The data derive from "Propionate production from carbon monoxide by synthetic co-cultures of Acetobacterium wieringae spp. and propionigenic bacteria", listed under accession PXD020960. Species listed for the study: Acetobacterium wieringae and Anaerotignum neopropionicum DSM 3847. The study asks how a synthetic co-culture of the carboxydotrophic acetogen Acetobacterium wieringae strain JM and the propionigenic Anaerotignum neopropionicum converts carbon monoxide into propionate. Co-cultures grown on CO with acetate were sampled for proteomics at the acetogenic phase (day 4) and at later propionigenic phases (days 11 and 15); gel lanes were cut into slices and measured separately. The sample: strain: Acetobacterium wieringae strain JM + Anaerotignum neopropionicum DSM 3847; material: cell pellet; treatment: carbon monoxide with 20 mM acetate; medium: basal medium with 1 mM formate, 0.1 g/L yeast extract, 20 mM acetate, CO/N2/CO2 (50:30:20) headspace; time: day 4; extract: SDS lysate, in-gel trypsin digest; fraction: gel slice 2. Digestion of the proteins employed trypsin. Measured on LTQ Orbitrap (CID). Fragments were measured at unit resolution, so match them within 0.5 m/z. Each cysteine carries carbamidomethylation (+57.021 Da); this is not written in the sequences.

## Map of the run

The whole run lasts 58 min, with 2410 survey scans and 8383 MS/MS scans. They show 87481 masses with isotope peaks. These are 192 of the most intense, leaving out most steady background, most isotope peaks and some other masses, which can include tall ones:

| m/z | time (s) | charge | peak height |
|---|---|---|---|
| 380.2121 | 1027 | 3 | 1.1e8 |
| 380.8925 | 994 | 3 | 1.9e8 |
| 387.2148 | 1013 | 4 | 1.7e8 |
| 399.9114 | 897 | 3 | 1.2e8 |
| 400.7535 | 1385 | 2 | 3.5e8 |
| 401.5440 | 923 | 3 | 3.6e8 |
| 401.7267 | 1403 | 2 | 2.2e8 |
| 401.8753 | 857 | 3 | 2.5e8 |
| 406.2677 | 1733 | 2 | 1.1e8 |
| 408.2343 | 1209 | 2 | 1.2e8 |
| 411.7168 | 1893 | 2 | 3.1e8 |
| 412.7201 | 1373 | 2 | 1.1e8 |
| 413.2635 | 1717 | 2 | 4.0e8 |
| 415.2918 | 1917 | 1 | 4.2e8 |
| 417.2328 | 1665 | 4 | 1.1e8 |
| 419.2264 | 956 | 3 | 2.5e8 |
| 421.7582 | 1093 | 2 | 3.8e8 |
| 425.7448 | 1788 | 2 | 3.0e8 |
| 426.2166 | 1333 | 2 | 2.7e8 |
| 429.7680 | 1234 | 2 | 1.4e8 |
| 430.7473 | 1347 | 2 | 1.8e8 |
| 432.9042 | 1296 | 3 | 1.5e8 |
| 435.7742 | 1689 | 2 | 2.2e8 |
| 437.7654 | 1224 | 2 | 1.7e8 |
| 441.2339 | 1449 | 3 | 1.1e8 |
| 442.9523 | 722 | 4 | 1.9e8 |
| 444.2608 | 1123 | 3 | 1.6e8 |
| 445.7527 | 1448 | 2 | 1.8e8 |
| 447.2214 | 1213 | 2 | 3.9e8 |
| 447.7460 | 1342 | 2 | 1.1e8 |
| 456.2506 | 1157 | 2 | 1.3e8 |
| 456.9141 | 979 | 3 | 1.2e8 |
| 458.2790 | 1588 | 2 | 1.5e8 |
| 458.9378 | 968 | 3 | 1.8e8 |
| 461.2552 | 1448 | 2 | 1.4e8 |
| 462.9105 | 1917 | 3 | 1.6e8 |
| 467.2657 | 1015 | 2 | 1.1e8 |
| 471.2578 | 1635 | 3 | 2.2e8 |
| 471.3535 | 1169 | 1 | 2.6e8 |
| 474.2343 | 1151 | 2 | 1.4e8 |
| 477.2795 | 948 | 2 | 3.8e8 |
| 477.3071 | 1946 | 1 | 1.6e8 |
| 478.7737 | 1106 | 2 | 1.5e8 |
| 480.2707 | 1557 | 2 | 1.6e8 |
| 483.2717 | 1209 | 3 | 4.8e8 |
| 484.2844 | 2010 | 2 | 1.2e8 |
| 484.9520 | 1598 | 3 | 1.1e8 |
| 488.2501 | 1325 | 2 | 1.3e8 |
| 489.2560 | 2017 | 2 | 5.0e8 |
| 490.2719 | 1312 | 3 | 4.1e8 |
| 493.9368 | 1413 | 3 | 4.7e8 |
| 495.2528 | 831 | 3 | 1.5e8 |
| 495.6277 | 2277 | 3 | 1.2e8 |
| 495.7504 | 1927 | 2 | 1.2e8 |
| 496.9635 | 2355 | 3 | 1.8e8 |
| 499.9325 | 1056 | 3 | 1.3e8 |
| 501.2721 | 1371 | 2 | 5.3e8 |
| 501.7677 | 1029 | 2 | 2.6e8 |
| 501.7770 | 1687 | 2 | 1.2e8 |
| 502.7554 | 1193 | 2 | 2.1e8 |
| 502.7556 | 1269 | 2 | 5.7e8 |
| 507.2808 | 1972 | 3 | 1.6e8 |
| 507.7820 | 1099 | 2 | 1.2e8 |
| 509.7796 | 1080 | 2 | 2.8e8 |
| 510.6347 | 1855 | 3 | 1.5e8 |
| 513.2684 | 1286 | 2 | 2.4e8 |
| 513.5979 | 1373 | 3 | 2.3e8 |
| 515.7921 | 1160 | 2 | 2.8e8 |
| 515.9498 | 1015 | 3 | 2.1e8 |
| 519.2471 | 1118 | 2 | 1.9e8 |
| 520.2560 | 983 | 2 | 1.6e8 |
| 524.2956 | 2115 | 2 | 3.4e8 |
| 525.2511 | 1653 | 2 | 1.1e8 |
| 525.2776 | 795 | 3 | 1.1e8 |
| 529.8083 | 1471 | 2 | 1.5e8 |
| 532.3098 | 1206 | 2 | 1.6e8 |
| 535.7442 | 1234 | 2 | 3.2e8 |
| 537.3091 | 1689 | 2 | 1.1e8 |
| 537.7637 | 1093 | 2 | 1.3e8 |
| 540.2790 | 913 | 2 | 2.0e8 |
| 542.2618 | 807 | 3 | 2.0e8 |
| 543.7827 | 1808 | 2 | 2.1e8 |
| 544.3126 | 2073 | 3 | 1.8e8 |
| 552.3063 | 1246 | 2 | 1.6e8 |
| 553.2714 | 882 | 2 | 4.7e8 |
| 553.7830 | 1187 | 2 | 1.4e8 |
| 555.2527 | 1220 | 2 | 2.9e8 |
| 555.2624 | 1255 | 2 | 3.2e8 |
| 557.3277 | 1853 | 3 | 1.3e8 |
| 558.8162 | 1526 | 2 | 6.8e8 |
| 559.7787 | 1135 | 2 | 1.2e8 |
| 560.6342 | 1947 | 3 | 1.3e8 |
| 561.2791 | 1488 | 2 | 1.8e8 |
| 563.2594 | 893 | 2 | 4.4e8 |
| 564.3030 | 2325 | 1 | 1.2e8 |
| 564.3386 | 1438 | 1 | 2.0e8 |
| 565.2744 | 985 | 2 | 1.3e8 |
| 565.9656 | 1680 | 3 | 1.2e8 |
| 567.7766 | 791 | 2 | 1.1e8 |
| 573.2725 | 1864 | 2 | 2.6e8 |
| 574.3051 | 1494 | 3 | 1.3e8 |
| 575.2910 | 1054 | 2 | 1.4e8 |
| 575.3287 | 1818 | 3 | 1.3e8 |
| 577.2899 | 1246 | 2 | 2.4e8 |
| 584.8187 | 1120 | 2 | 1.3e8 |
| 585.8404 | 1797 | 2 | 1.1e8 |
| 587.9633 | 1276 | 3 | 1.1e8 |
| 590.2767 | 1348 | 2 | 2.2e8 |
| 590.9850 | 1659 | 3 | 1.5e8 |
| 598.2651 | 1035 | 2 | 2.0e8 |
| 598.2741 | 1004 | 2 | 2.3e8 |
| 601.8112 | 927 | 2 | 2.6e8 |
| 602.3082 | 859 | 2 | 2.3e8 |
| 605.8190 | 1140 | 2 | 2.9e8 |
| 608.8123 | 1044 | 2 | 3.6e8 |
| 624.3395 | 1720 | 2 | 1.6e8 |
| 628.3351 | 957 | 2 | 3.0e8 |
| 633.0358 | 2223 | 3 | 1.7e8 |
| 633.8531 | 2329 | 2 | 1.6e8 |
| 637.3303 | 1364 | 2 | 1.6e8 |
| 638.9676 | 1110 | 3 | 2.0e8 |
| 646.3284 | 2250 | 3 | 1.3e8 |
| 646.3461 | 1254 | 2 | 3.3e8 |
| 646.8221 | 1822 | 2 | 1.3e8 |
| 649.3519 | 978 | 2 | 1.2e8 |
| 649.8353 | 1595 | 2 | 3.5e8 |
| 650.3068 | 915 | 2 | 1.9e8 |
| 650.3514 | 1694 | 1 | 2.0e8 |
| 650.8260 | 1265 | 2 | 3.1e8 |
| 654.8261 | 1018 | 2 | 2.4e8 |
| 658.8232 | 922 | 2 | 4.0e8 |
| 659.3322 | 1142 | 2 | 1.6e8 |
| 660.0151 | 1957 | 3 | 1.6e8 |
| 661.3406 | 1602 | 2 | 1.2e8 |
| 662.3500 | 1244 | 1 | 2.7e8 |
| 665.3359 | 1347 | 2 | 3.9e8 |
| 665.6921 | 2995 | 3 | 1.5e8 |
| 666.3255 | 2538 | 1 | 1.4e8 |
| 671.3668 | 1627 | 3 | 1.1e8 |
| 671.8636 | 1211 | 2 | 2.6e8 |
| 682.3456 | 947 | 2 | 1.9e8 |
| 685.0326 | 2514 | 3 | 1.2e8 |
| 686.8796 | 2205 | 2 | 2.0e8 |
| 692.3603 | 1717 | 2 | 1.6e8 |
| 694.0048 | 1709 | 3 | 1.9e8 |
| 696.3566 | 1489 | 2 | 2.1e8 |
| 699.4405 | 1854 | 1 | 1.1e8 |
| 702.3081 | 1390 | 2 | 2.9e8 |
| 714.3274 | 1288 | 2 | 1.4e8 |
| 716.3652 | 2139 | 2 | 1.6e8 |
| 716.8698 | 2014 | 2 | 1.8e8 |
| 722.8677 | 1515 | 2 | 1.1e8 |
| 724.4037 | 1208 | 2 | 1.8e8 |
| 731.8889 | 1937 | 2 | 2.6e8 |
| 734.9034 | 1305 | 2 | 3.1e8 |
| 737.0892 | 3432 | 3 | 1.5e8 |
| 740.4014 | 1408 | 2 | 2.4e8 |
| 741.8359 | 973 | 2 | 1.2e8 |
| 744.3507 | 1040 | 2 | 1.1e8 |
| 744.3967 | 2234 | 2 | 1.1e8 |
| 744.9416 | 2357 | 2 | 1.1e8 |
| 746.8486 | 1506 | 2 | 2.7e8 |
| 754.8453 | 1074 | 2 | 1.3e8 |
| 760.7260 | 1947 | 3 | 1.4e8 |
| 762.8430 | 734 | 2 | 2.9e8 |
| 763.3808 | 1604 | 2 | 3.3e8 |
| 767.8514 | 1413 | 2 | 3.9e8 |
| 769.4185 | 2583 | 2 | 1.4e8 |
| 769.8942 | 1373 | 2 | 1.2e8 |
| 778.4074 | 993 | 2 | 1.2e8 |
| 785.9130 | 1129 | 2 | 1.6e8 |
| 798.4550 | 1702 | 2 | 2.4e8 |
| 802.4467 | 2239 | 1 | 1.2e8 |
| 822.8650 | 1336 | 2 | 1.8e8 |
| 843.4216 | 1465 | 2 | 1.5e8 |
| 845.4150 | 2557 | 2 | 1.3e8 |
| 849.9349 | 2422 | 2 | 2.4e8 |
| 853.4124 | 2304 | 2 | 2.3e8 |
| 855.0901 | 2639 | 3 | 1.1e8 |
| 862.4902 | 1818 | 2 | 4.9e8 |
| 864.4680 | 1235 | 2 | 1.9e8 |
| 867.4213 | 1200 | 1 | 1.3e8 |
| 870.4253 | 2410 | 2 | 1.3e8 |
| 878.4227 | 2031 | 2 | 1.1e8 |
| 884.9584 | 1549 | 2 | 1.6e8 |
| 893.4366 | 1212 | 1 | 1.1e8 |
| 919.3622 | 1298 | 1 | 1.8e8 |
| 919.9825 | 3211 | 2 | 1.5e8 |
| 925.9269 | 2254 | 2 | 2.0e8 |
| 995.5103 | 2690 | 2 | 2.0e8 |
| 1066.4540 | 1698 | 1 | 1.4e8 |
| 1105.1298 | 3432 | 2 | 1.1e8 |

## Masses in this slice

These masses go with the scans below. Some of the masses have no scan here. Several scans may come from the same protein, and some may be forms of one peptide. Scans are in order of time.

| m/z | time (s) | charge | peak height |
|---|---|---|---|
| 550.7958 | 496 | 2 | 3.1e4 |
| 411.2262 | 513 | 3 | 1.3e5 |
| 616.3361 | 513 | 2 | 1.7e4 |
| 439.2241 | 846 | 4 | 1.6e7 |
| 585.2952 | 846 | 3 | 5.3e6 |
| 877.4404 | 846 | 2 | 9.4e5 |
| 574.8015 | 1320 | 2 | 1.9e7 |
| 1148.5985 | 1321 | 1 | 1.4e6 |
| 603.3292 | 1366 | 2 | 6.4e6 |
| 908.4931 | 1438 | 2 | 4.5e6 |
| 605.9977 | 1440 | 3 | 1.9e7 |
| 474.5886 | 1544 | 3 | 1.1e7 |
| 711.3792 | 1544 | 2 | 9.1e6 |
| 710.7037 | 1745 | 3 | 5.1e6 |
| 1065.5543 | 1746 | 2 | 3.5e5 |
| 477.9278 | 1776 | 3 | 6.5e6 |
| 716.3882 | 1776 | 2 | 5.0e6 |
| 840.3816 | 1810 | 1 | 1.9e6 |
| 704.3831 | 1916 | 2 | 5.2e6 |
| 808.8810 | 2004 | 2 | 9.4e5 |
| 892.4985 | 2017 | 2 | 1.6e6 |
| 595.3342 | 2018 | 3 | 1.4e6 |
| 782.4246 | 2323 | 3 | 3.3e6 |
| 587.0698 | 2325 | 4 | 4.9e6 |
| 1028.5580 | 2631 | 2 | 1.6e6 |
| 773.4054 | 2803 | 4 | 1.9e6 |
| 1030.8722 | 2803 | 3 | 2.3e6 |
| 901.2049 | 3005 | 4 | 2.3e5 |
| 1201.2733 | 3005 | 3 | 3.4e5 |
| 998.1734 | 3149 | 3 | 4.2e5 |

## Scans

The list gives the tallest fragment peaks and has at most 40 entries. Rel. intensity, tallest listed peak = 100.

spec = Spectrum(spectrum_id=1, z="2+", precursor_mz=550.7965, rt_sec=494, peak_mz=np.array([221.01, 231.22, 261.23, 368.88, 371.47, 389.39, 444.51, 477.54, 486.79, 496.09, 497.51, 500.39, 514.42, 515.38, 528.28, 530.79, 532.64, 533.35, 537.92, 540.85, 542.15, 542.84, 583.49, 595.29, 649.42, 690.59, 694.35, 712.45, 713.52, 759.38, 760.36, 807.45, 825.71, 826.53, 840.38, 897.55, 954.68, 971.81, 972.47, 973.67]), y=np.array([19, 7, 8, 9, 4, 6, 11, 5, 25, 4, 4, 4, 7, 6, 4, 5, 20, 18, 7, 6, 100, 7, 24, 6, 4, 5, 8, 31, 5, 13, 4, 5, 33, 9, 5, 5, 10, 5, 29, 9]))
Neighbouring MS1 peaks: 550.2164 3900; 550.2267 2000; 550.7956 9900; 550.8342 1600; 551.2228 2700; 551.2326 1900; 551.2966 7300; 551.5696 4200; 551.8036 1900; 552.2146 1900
Identified fragments: y3 +GGK 261.23 | y7 583.49 | y8 +E 712.45 | y9 +I 825.71 | y10 +F 972.47 | y10(2+) 486.79 | b3 +KFI 389.39 | b8 840.38 | b9 +G 897.55 | b10 +G 954.68 | y8-H2O 694.35 | y9-H2O 807.45 | b3-H2O 371.47 | b4-H2O 500.39 | precursor-H2O(2+) 542.15 | y8+i 713.52 | y9+i 826.53
Peptide call: KFIEGGAHGGK
Certainty: 0.99
Competing matches: -

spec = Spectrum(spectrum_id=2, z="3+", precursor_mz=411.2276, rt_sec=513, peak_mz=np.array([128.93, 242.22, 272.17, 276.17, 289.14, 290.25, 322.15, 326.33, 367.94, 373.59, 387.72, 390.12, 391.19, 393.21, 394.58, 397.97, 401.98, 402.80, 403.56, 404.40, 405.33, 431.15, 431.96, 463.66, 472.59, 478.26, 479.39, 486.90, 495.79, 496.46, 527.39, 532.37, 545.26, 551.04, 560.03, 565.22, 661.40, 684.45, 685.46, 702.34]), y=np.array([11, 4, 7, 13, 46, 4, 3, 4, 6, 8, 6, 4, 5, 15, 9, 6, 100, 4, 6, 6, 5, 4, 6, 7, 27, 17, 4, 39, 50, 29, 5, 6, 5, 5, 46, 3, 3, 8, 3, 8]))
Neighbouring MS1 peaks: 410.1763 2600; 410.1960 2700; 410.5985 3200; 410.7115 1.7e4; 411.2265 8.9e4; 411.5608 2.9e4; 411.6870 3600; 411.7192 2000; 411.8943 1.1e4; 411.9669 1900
Identified fragments: y2 +NR 289.14 | y4 +KD 532.37 | y5 +E 661.40 | y6(2+) +L 387.72 | y8(2+) +ES 495.79 | y9(2+) +K 560.03 | y9(3+) 373.59 | b2 +LK 242.22 | b8(2+) 472.59 | y2-NH3 272.17 | y8-H2O(2+) 486.90
Peptide call: LKESLEKDNR
Certainty: 0.99
Competing matches: -

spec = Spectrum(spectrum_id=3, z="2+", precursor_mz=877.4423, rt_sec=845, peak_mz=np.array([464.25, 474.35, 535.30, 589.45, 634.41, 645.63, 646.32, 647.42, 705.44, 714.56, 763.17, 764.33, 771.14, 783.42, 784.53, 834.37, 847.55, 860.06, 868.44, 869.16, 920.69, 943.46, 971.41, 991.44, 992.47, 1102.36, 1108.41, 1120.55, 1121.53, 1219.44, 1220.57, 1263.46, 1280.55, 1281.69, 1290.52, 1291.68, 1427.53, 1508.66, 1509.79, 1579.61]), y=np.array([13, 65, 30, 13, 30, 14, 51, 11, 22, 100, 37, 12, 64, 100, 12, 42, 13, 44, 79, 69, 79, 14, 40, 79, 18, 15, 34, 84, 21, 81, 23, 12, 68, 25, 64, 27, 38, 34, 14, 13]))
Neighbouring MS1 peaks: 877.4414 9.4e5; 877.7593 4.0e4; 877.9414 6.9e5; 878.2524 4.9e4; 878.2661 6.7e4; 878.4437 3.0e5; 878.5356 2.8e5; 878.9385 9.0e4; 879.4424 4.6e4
Identified fragments: y4 474.35 | y5 +D 589.45 | y6 +G 646.32 | y7 +H 783.42 | y8 +H 920.69 | y9 +A 991.44 | y10 +E 1120.55 | y11 +V 1219.44 | y12 +A 1290.52 | y12(2+) 645.63 | y13 +H 1427.53 | y13(2+) 714.56 | y14(2+) +I 771.14 | b4 464.25 | b5 +A 535.30 | b6 +V 634.41 | b7 +E 763.17 | b8 +A 834.37 | b9 +H 971.41 | b10 +H 1108.41 | b12 +GD 1280.55 | b14 +VE 1508.66 | b15 +A 1579.61 | y10-H2O 1102.36 | y13-H2O(2+) 705.44 | b12-NH3 1263.46 | a9 943.46 | precursor-H2O(2+) 868.44 | y6+i 647.42 | b7+i 764.33 | y7+i 784.53 | y9+i 992.47 | y10+i 1121.53 | y11+i 1220.57 | b12+i 1281.69 | y12+i 1291.68 | b14+i 1509.79
Peptide call: NVIHAVEAHHGDVEAR
Certainty: 0.99
Competing matches: -

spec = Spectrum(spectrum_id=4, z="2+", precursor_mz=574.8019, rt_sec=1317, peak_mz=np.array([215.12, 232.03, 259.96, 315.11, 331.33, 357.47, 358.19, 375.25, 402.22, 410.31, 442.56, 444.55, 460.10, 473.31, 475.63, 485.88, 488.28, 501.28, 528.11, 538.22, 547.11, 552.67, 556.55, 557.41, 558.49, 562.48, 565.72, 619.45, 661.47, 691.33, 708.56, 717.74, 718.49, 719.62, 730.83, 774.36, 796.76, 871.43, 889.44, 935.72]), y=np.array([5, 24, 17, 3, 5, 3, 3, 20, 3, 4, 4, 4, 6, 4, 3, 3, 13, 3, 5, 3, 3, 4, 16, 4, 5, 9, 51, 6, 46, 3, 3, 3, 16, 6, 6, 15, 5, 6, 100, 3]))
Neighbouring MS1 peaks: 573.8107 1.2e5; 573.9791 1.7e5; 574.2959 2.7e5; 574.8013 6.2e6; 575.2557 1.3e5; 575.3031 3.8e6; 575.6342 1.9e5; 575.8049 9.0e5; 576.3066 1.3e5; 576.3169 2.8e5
Identified fragments: y4 402.22 | y5 +A 473.31 | y7 +ST 661.47 | y8 +I 774.36 | b2 +CV 259.96 | b3 +D 375.25 | b4 +I 488.28 | y6-H2O 556.55 | a2 232.03 | a4 460.10 | y9 or b9 889.44 | precursor-H2O(2+) 565.72
Peptide call: CVDISTAAALK
Certainty: 0.99
Competing matches: -

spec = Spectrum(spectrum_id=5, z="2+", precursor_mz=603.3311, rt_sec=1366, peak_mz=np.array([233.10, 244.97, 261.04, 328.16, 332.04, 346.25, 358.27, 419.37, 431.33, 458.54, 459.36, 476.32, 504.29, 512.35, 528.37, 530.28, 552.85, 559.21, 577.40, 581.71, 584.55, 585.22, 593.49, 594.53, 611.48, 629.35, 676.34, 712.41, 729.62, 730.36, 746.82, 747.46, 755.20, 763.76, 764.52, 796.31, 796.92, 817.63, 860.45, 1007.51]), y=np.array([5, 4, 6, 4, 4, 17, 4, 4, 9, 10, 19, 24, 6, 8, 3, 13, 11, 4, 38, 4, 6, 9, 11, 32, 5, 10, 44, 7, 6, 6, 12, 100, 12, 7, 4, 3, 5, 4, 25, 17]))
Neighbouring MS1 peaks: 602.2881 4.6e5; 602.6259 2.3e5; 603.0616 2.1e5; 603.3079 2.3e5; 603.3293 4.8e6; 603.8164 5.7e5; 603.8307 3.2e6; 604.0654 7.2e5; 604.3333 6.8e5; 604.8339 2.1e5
Identified fragments: y4 419.37 | y5 +G 476.32 | y6 +T 577.40 | y7 +V 676.34 | y8 +A 747.46 | y9 +I 860.45 | y10 +F 1007.51 | y10(2+) 504.29 | y11(2+) +P 552.85 | b3 +TPF 346.25 | b4 +I 459.36 | b5 +A 530.28 | b6 +V 629.35 | y6-H2O 559.21 | b3-H2O 328.16 | b5-H2O 512.35 | b6-H2O 611.48 | b7-H2O 712.41 | precursor-H2O(2+) 594.53
Peptide call: TPFIAVTGTNGK
Certainty: 0.99
Competing matches: -

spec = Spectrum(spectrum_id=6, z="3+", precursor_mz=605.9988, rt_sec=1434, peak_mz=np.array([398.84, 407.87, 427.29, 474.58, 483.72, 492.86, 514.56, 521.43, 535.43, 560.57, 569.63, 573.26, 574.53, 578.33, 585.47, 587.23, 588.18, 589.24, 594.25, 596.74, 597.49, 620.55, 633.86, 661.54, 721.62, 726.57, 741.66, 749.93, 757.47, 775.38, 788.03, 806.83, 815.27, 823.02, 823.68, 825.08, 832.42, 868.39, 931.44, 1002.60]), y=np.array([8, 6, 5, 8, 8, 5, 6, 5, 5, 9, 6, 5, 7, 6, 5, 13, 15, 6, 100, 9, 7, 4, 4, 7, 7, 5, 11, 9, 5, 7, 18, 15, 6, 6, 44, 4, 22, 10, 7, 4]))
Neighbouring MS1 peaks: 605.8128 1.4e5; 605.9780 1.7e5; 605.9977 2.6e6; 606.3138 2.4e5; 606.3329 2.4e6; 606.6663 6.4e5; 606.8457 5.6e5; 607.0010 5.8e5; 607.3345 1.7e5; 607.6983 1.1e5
Identified fragments: y8 775.38 | y9 +G 832.42 | y10 +V 931.44 | y11 +A 1002.60 | y16(2+) 788.03 | b10(2+) 521.43 | b11(2+) +N 578.33 | b16(2+) 806.83 | y8-H2O 757.47 | b8-NH3 868.39 | b9-H2O(2+) 483.72 | b15-H2O(2+) or b15-NH3(2+) 741.66
Peptide call: QITDKLDAVGNTTAAIGK
Certainty: 0.99
Competing matches: -

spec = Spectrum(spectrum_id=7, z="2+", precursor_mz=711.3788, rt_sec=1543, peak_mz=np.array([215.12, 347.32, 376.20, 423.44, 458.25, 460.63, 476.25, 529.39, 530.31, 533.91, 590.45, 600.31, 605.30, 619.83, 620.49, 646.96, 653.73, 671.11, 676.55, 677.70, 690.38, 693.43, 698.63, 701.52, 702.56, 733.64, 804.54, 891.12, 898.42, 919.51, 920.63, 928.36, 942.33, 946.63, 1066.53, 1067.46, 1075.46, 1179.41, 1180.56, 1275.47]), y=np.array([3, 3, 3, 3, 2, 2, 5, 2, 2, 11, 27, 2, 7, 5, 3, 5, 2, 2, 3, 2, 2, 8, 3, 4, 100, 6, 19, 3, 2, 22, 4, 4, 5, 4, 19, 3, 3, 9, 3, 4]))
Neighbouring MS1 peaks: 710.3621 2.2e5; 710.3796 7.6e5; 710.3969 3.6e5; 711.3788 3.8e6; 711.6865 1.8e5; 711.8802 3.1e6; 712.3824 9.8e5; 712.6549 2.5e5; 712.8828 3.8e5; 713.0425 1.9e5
Identified fragments: y3 +SLK 347.32 | y4 +E 476.25 | y5 +E 605.30 | y7 +AK 804.54 | y8 +D 919.51 | y9 +F 1066.53 | y9(2+) 533.91 | y10 +L 1179.41 | y11(2+) +I 646.96 | b8 946.63 | b9 +E 1075.46 | y4-H2O 458.25 | b5-H2O 600.31 | b8-H2O 928.36 | a2 215.12 | y10(2+) or a5 590.45 | precursor-H2O(2+) 702.56 | y8+i 920.63 | y9+i 1067.46 | y10+i 1180.56
Peptide call: EILFDAKEESLK
Certainty: 0.99
Competing matches: -

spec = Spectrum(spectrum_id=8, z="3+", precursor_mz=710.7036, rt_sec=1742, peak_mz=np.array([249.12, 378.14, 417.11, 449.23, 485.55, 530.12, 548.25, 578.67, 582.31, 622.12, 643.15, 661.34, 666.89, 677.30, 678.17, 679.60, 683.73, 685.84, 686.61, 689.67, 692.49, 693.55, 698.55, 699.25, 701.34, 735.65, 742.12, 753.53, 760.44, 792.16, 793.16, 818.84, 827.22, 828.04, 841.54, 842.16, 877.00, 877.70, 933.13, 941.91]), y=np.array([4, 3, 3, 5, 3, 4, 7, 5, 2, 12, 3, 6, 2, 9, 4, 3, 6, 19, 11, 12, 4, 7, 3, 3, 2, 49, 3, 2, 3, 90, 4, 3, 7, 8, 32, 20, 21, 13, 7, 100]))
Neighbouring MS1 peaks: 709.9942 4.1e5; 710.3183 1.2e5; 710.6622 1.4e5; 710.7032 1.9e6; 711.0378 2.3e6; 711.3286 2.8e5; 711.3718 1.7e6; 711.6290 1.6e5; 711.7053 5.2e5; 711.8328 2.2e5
Identified fragments: y7 698.55 | y10(2+) +AIS 485.55 | y13(2+) +SAD 622.12 | y14(2+) +Q 685.84 | y15(2+) +V 735.65 | y16(2+) +L 792.16 | y17(2+) +V 841.54 | y18(2+) +A 877.00 | y19(2+) +E 941.91 | b2 +TM[Oxidation] 249.12 | b3 +E 378.14 | b4 +A 449.23 | b5 +V 548.25 | b6 +L 661.34 | b7 +V 760.44
Peptide call: TM[Oxidation]EAVLVQSADAISAARPGAR
Certainty: 0.99
Competing matches: -

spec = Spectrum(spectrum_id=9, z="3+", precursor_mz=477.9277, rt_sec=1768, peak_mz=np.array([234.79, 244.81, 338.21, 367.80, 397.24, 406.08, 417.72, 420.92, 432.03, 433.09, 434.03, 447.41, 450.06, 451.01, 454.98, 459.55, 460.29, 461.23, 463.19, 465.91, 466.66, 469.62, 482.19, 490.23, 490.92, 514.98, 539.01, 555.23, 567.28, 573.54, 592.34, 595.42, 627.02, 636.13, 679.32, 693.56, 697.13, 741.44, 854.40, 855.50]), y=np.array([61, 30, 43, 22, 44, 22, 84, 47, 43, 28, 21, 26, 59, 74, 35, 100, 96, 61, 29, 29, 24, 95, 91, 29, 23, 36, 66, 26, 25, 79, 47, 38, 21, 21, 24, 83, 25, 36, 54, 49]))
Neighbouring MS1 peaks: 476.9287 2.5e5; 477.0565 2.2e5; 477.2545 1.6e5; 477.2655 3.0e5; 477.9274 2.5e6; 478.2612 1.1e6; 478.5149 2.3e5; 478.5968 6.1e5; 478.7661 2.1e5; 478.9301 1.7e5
Identified fragments: y7(2+) 417.72 | y8(2+) +E 482.19 | y9(2+) +L 539.01 | y10(2+) +L 595.42
Peptide call: EILLEDISKDTR
Certainty: 0.90
Competing matches: -

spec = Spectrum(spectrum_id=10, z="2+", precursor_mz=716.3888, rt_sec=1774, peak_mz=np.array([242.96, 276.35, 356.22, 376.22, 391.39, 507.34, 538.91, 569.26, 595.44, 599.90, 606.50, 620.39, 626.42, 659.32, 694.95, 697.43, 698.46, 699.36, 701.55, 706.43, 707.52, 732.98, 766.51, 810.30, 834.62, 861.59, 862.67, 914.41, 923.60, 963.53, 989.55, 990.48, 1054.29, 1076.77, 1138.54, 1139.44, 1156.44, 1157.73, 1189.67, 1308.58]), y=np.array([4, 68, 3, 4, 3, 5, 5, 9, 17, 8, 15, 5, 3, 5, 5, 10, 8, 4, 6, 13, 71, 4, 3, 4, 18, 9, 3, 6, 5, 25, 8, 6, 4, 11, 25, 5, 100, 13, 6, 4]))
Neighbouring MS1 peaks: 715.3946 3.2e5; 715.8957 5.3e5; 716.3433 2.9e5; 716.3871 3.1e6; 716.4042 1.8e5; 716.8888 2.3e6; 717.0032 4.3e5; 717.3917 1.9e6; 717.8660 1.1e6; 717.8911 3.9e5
Identified fragments: y2 +TR 276.35 | y3 +D 391.39 | y5 +SK 606.50 | y7 +DI 834.62 | y8 +E 963.53 | y9 +L 1076.77 | y9(2+) 538.91 | y10 +L 1189.67 | y10(2+) 595.44 | y6-H2O 701.55 | precursor-H2O(2+) 707.52
Peptide call: EILLEDISKDTR
Certainty: 0.99
Competing matches: -

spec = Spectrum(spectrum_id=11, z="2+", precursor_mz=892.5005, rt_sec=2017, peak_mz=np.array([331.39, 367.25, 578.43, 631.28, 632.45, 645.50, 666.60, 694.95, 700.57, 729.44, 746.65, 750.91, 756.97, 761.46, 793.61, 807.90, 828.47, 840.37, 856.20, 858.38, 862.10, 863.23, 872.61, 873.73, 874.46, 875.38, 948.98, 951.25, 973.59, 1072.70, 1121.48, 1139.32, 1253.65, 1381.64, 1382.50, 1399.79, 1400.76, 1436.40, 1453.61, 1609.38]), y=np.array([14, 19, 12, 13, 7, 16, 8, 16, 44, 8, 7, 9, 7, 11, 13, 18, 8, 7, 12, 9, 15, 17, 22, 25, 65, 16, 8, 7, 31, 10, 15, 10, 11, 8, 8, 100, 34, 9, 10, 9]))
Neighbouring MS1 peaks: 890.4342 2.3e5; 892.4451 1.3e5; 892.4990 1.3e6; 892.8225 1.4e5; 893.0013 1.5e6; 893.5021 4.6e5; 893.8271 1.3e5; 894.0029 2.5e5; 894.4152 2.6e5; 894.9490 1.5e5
Identified fragments: y3 +GVR 331.39 | y6 +NTV 645.50 | y9 +GGL 872.61 | y10 +T 973.59 | y11 +V 1072.70 | y14 +PTE 1399.79 | y14(2+) 700.57 | y15(2+) +I 756.97 | y16(2+) +T 807.90 | b13 1253.65 | b15 +TV 1453.61 | y14-H2O 1381.64 | b4-H2O 367.25 | b8-H2O 793.61 | b12-H2O 1121.48 | y14-H2O+i 1382.50 | y14+i 1400.76
Peptide call: AVTIPTEVTGGLNTVGVR
Certainty: 0.99
Competing matches: -

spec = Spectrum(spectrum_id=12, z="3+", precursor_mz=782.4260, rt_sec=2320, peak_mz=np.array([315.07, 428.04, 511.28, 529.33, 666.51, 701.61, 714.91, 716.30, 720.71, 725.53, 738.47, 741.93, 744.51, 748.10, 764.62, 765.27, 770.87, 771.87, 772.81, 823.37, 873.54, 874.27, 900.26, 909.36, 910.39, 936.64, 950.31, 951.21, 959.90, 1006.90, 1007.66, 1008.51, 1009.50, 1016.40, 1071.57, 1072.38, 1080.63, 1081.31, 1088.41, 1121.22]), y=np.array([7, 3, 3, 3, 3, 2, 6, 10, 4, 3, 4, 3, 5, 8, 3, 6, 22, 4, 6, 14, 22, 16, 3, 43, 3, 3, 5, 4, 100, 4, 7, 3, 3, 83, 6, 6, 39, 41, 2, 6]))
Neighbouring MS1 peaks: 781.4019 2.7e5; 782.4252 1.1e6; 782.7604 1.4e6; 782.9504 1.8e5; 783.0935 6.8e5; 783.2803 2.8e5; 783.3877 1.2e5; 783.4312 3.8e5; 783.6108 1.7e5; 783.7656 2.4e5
Identified fragments: y12(2+) 666.51 | y13(2+) +V 716.30 | y15(2+) +TI 823.37 | y16(2+) +T 873.54 | y17(2+) +A 909.36 | y18(2+) +T 959.90 | y19(2+) +L 1016.40 | y20(2+) +E 1080.63 | b3 +NAE 315.07 | b4 +L 428.04 | b5 +T 529.33 | b5-H2O 511.28
Peptide call: NAELTATTIVNDAVKEGETLKK
Certainty: 0.90
Competing matches: -

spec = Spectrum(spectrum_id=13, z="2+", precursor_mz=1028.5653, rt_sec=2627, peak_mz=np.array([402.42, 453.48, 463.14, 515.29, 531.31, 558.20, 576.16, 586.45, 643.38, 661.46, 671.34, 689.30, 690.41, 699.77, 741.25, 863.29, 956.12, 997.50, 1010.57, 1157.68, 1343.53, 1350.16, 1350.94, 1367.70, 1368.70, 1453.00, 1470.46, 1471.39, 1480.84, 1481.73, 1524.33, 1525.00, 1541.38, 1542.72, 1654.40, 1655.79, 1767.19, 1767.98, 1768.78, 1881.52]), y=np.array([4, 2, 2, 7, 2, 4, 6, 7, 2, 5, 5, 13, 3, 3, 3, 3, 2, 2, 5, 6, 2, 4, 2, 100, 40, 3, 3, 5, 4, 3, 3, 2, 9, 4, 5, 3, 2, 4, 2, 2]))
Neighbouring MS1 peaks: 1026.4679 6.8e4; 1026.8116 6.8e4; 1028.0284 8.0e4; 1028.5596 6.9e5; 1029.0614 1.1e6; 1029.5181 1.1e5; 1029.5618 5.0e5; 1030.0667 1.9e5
Identified fragments: y3 +INR 402.42 | y4 +L 515.29 | y5 +A 586.45 | y10 1157.68 | y12 +PL 1367.70 | y13 +I 1480.84 | b5 576.16 | b6 +I 689.30 | b14 1541.38 | b16 +LI 1767.98 | b5-H2O 558.20 | b6-H2O 671.34 | a6 661.46 | b6+i 690.41 | y12+i 1368.70 | y13+i 1481.73
Peptide call: IFAEDIPLNNETLALINR
Certainty: 0.90
Competing matches: -

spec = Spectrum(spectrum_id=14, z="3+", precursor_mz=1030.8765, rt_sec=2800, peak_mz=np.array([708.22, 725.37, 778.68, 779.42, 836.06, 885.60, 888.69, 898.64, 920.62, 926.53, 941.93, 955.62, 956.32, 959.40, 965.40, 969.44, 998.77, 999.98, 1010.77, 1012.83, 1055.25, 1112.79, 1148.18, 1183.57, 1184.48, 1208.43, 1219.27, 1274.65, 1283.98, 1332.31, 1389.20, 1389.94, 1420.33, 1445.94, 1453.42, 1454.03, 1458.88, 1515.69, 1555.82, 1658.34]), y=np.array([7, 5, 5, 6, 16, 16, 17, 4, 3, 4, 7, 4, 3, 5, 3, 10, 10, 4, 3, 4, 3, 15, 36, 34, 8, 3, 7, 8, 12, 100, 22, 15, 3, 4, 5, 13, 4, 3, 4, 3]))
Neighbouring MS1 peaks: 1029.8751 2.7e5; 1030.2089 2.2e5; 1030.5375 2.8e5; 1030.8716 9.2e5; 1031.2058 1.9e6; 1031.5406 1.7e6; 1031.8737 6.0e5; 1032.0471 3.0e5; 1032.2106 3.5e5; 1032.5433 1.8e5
Identified fragments: y14 1555.82 | y14(2+) 778.68 | y15(2+) +D 836.06 | y16(2+) +V 885.60 | y17(2+) +L 941.93 | y18(2+) +L 998.77 | y19(2+) +L 1055.25 | y20(2+) +D 1112.79 | y21(2+) +A 1148.18 | y22(2+) +A 1183.57 | y23(2+) +A 1219.27 | y24(2+) +E 1283.98 | y25(2+) +P 1332.31 | y25(3+) 888.69 | y26(2+) +N 1389.20 | y27(2+) +E 1454.03 | b7 725.37 | b12 1208.43 | y24-H2O(2+) 1274.65 | b8-NH3 779.42 | b10-NH3 965.40 | y9-H2O or y27(3+) 969.44
Peptide call: AIENPEAAADLLLVDNPEIDRDLAVASQK
Certainty: 0.99
Competing matches: -

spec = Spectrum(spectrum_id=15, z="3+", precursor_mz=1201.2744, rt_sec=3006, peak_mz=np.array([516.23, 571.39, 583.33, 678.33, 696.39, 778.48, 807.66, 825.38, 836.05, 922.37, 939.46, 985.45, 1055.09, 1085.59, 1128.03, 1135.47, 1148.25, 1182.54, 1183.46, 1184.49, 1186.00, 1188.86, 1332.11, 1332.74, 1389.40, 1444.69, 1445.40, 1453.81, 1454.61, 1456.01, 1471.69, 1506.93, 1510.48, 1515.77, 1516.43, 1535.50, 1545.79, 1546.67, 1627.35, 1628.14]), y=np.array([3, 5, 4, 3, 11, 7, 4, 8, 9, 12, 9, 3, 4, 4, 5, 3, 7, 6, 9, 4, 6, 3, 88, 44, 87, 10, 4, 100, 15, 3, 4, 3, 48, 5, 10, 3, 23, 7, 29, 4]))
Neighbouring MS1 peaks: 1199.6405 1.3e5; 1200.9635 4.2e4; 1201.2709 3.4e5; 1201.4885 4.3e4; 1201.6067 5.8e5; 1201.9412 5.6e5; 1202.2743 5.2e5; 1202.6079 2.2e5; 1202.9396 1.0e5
Relative to scan 14, the neutral mass is about 511.19 Da heavier. The peaks in common include scan 14's y14(2+), y15(2+), y19(2+), y21(2+), y22(2+), y25(2+), y26(2+) and y27(2+).
Identified fragments: y14(2+) 778.48 | y15(2+) +D 836.05 | y19(2+) 1055.09 | y21(2+) +AD 1148.25 | y22(2+) +A 1183.46 | y25(2+) +PEA 1332.11 | y26(2+) +N 1389.40 | y27(2+) +E 1453.81 | y28(2+) +I 1510.48 | y29(2+) +A 1545.79 | y30(2+) +Y 1627.35 | y31(3+) +Q 1128.03 | y32(3+) +Y 1182.54 | b5 583.33 | b6 +I 696.39 | b7 +E 825.38 | b8 +N 939.46 | y27-H2O(2+) 1444.69 | b6-H2O 678.33 | b8-NH3 922.37
Peptide call: GYQYAIENPEAAADLLLVDNPEIDRDLAVASQK
Certainty: 0.90
Competing matches: -

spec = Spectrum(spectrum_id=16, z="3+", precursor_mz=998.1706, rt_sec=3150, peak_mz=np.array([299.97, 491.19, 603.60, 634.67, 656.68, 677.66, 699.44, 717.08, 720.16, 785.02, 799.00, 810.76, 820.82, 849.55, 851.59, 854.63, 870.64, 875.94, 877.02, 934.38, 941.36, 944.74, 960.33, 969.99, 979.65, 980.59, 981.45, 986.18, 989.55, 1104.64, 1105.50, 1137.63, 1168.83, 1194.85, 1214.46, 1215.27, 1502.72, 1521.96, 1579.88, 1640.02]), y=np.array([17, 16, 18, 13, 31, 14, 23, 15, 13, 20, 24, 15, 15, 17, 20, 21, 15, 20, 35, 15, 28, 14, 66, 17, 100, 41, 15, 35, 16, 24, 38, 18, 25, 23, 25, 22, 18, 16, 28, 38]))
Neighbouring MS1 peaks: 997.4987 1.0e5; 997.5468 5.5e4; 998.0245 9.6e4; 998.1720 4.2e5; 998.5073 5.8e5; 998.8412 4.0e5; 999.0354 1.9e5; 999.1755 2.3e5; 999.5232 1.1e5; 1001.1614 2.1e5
Identified fragments: none
Peptide call: unassigned

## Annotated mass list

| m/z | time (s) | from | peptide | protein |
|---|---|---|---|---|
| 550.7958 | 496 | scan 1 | KFIEGGAHGGK | hppA1 |
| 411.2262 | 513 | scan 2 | LKESLEKDNR | rny |
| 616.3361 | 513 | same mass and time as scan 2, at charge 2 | LKESLEKDNR | rny |
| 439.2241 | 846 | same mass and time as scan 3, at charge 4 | NVIHAVEAHHGDVEAR | rny |
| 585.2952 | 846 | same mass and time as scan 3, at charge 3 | NVIHAVEAHHGDVEAR | rny |
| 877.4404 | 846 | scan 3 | NVIHAVEAHHGDVEAR | rny |
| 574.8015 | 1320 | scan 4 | CVDISTAAALK | hppA1 |
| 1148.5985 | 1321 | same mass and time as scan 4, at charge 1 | CVDISTAAALK | hppA1 |
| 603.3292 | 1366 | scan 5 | TPFIAVTGTNGK | UDP-N-acetylmuramoylalanine--D-glutamate ligase (A0A1F2PHG4) |
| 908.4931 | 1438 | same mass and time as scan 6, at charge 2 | QITDKLDAVGNTTAAIGK | hppA1 |
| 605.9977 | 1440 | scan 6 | QITDKLDAVGNTTAAIGK | hppA1 |
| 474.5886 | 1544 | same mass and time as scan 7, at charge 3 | EILFDAKEESLK | rny |
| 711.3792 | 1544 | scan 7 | EILFDAKEESLK | rny |
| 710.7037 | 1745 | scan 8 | TM[Oxidation]EAVLVQSADAISAARPGAR | rny |
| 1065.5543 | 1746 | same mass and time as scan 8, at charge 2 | TM[Oxidation]EAVLVQSADAISAARPGAR | rny |
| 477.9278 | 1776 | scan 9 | EILLEDISKDTR | rny |
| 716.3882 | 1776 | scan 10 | EILLEDISKDTR | rny |
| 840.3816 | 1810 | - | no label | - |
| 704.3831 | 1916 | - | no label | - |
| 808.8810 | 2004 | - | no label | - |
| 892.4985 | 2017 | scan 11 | AVTIPTEVTGGLNTVGVR | Threonylcarbamoyl-AMP synthase (A0A5D0WTG3) |
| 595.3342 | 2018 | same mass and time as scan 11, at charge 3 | AVTIPTEVTGGLNTVGVR | Threonylcarbamoyl-AMP synthase (A0A5D0WTG3) |
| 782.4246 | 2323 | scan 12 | NAELTATTIVNDAVKEGETLKK | rny |
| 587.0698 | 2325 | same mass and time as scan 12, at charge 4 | NAELTATTIVNDAVKEGETLKK | rny |
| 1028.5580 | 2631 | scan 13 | IFAEDIPLNNETLALINR | Threonylcarbamoyl-AMP synthase (A0A5D0WTG3) |
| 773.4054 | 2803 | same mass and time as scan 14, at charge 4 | AIENPEAAADLLLVDNPEIDRDLAVASQK | ABC transporter substrate-binding protein (A0ABY6HGE5) |
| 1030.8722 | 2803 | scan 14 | AIENPEAAADLLLVDNPEIDRDLAVASQK | ABC transporter substrate-binding protein (A0ABY6HGE5) |
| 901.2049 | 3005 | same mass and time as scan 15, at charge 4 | GYQYAIENPEAAADLLLVDNPEIDRDLAVASQK | ABC transporter substrate-binding protein (A0ABY6HGE5) |
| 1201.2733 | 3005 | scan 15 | GYQYAIENPEAAADLLLVDNPEIDRDLAVASQK | ABC transporter substrate-binding protein (A0ABY6HGE5) |
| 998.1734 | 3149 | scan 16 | no label | - |

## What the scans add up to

- Scans 1, 4 and 6: 3 peptides of Putative K(+)-stimulated pyrophosphate-energized sodium pump (hppA1, A0A1F2PK12). These scans cover residues 432-449, 538-548 and 603-613 of its 659 residues.
- Scans 2, 3, 7, 8, 9, 10 and 12: 6 peptides of Ribonuclease Y (rny, A0A1F2PHB9). These scans cover residues 36-79, 151-162 and 392-428 of its 514 residues.
- Scans 11 and 13: 2 peptides of Threonylcarbamoyl-AMP synthase (FXB42_03690, A0A5D0WTG3). These scans cover residues 107-124 and 321-338 of its 348 residues.
- Scans 14 and 15: 2 peptides of ABC transporter substrate-binding protein (LNN31_03890, A0ABY6HGE5). These scans cover residues 241-273 of its 324 residues.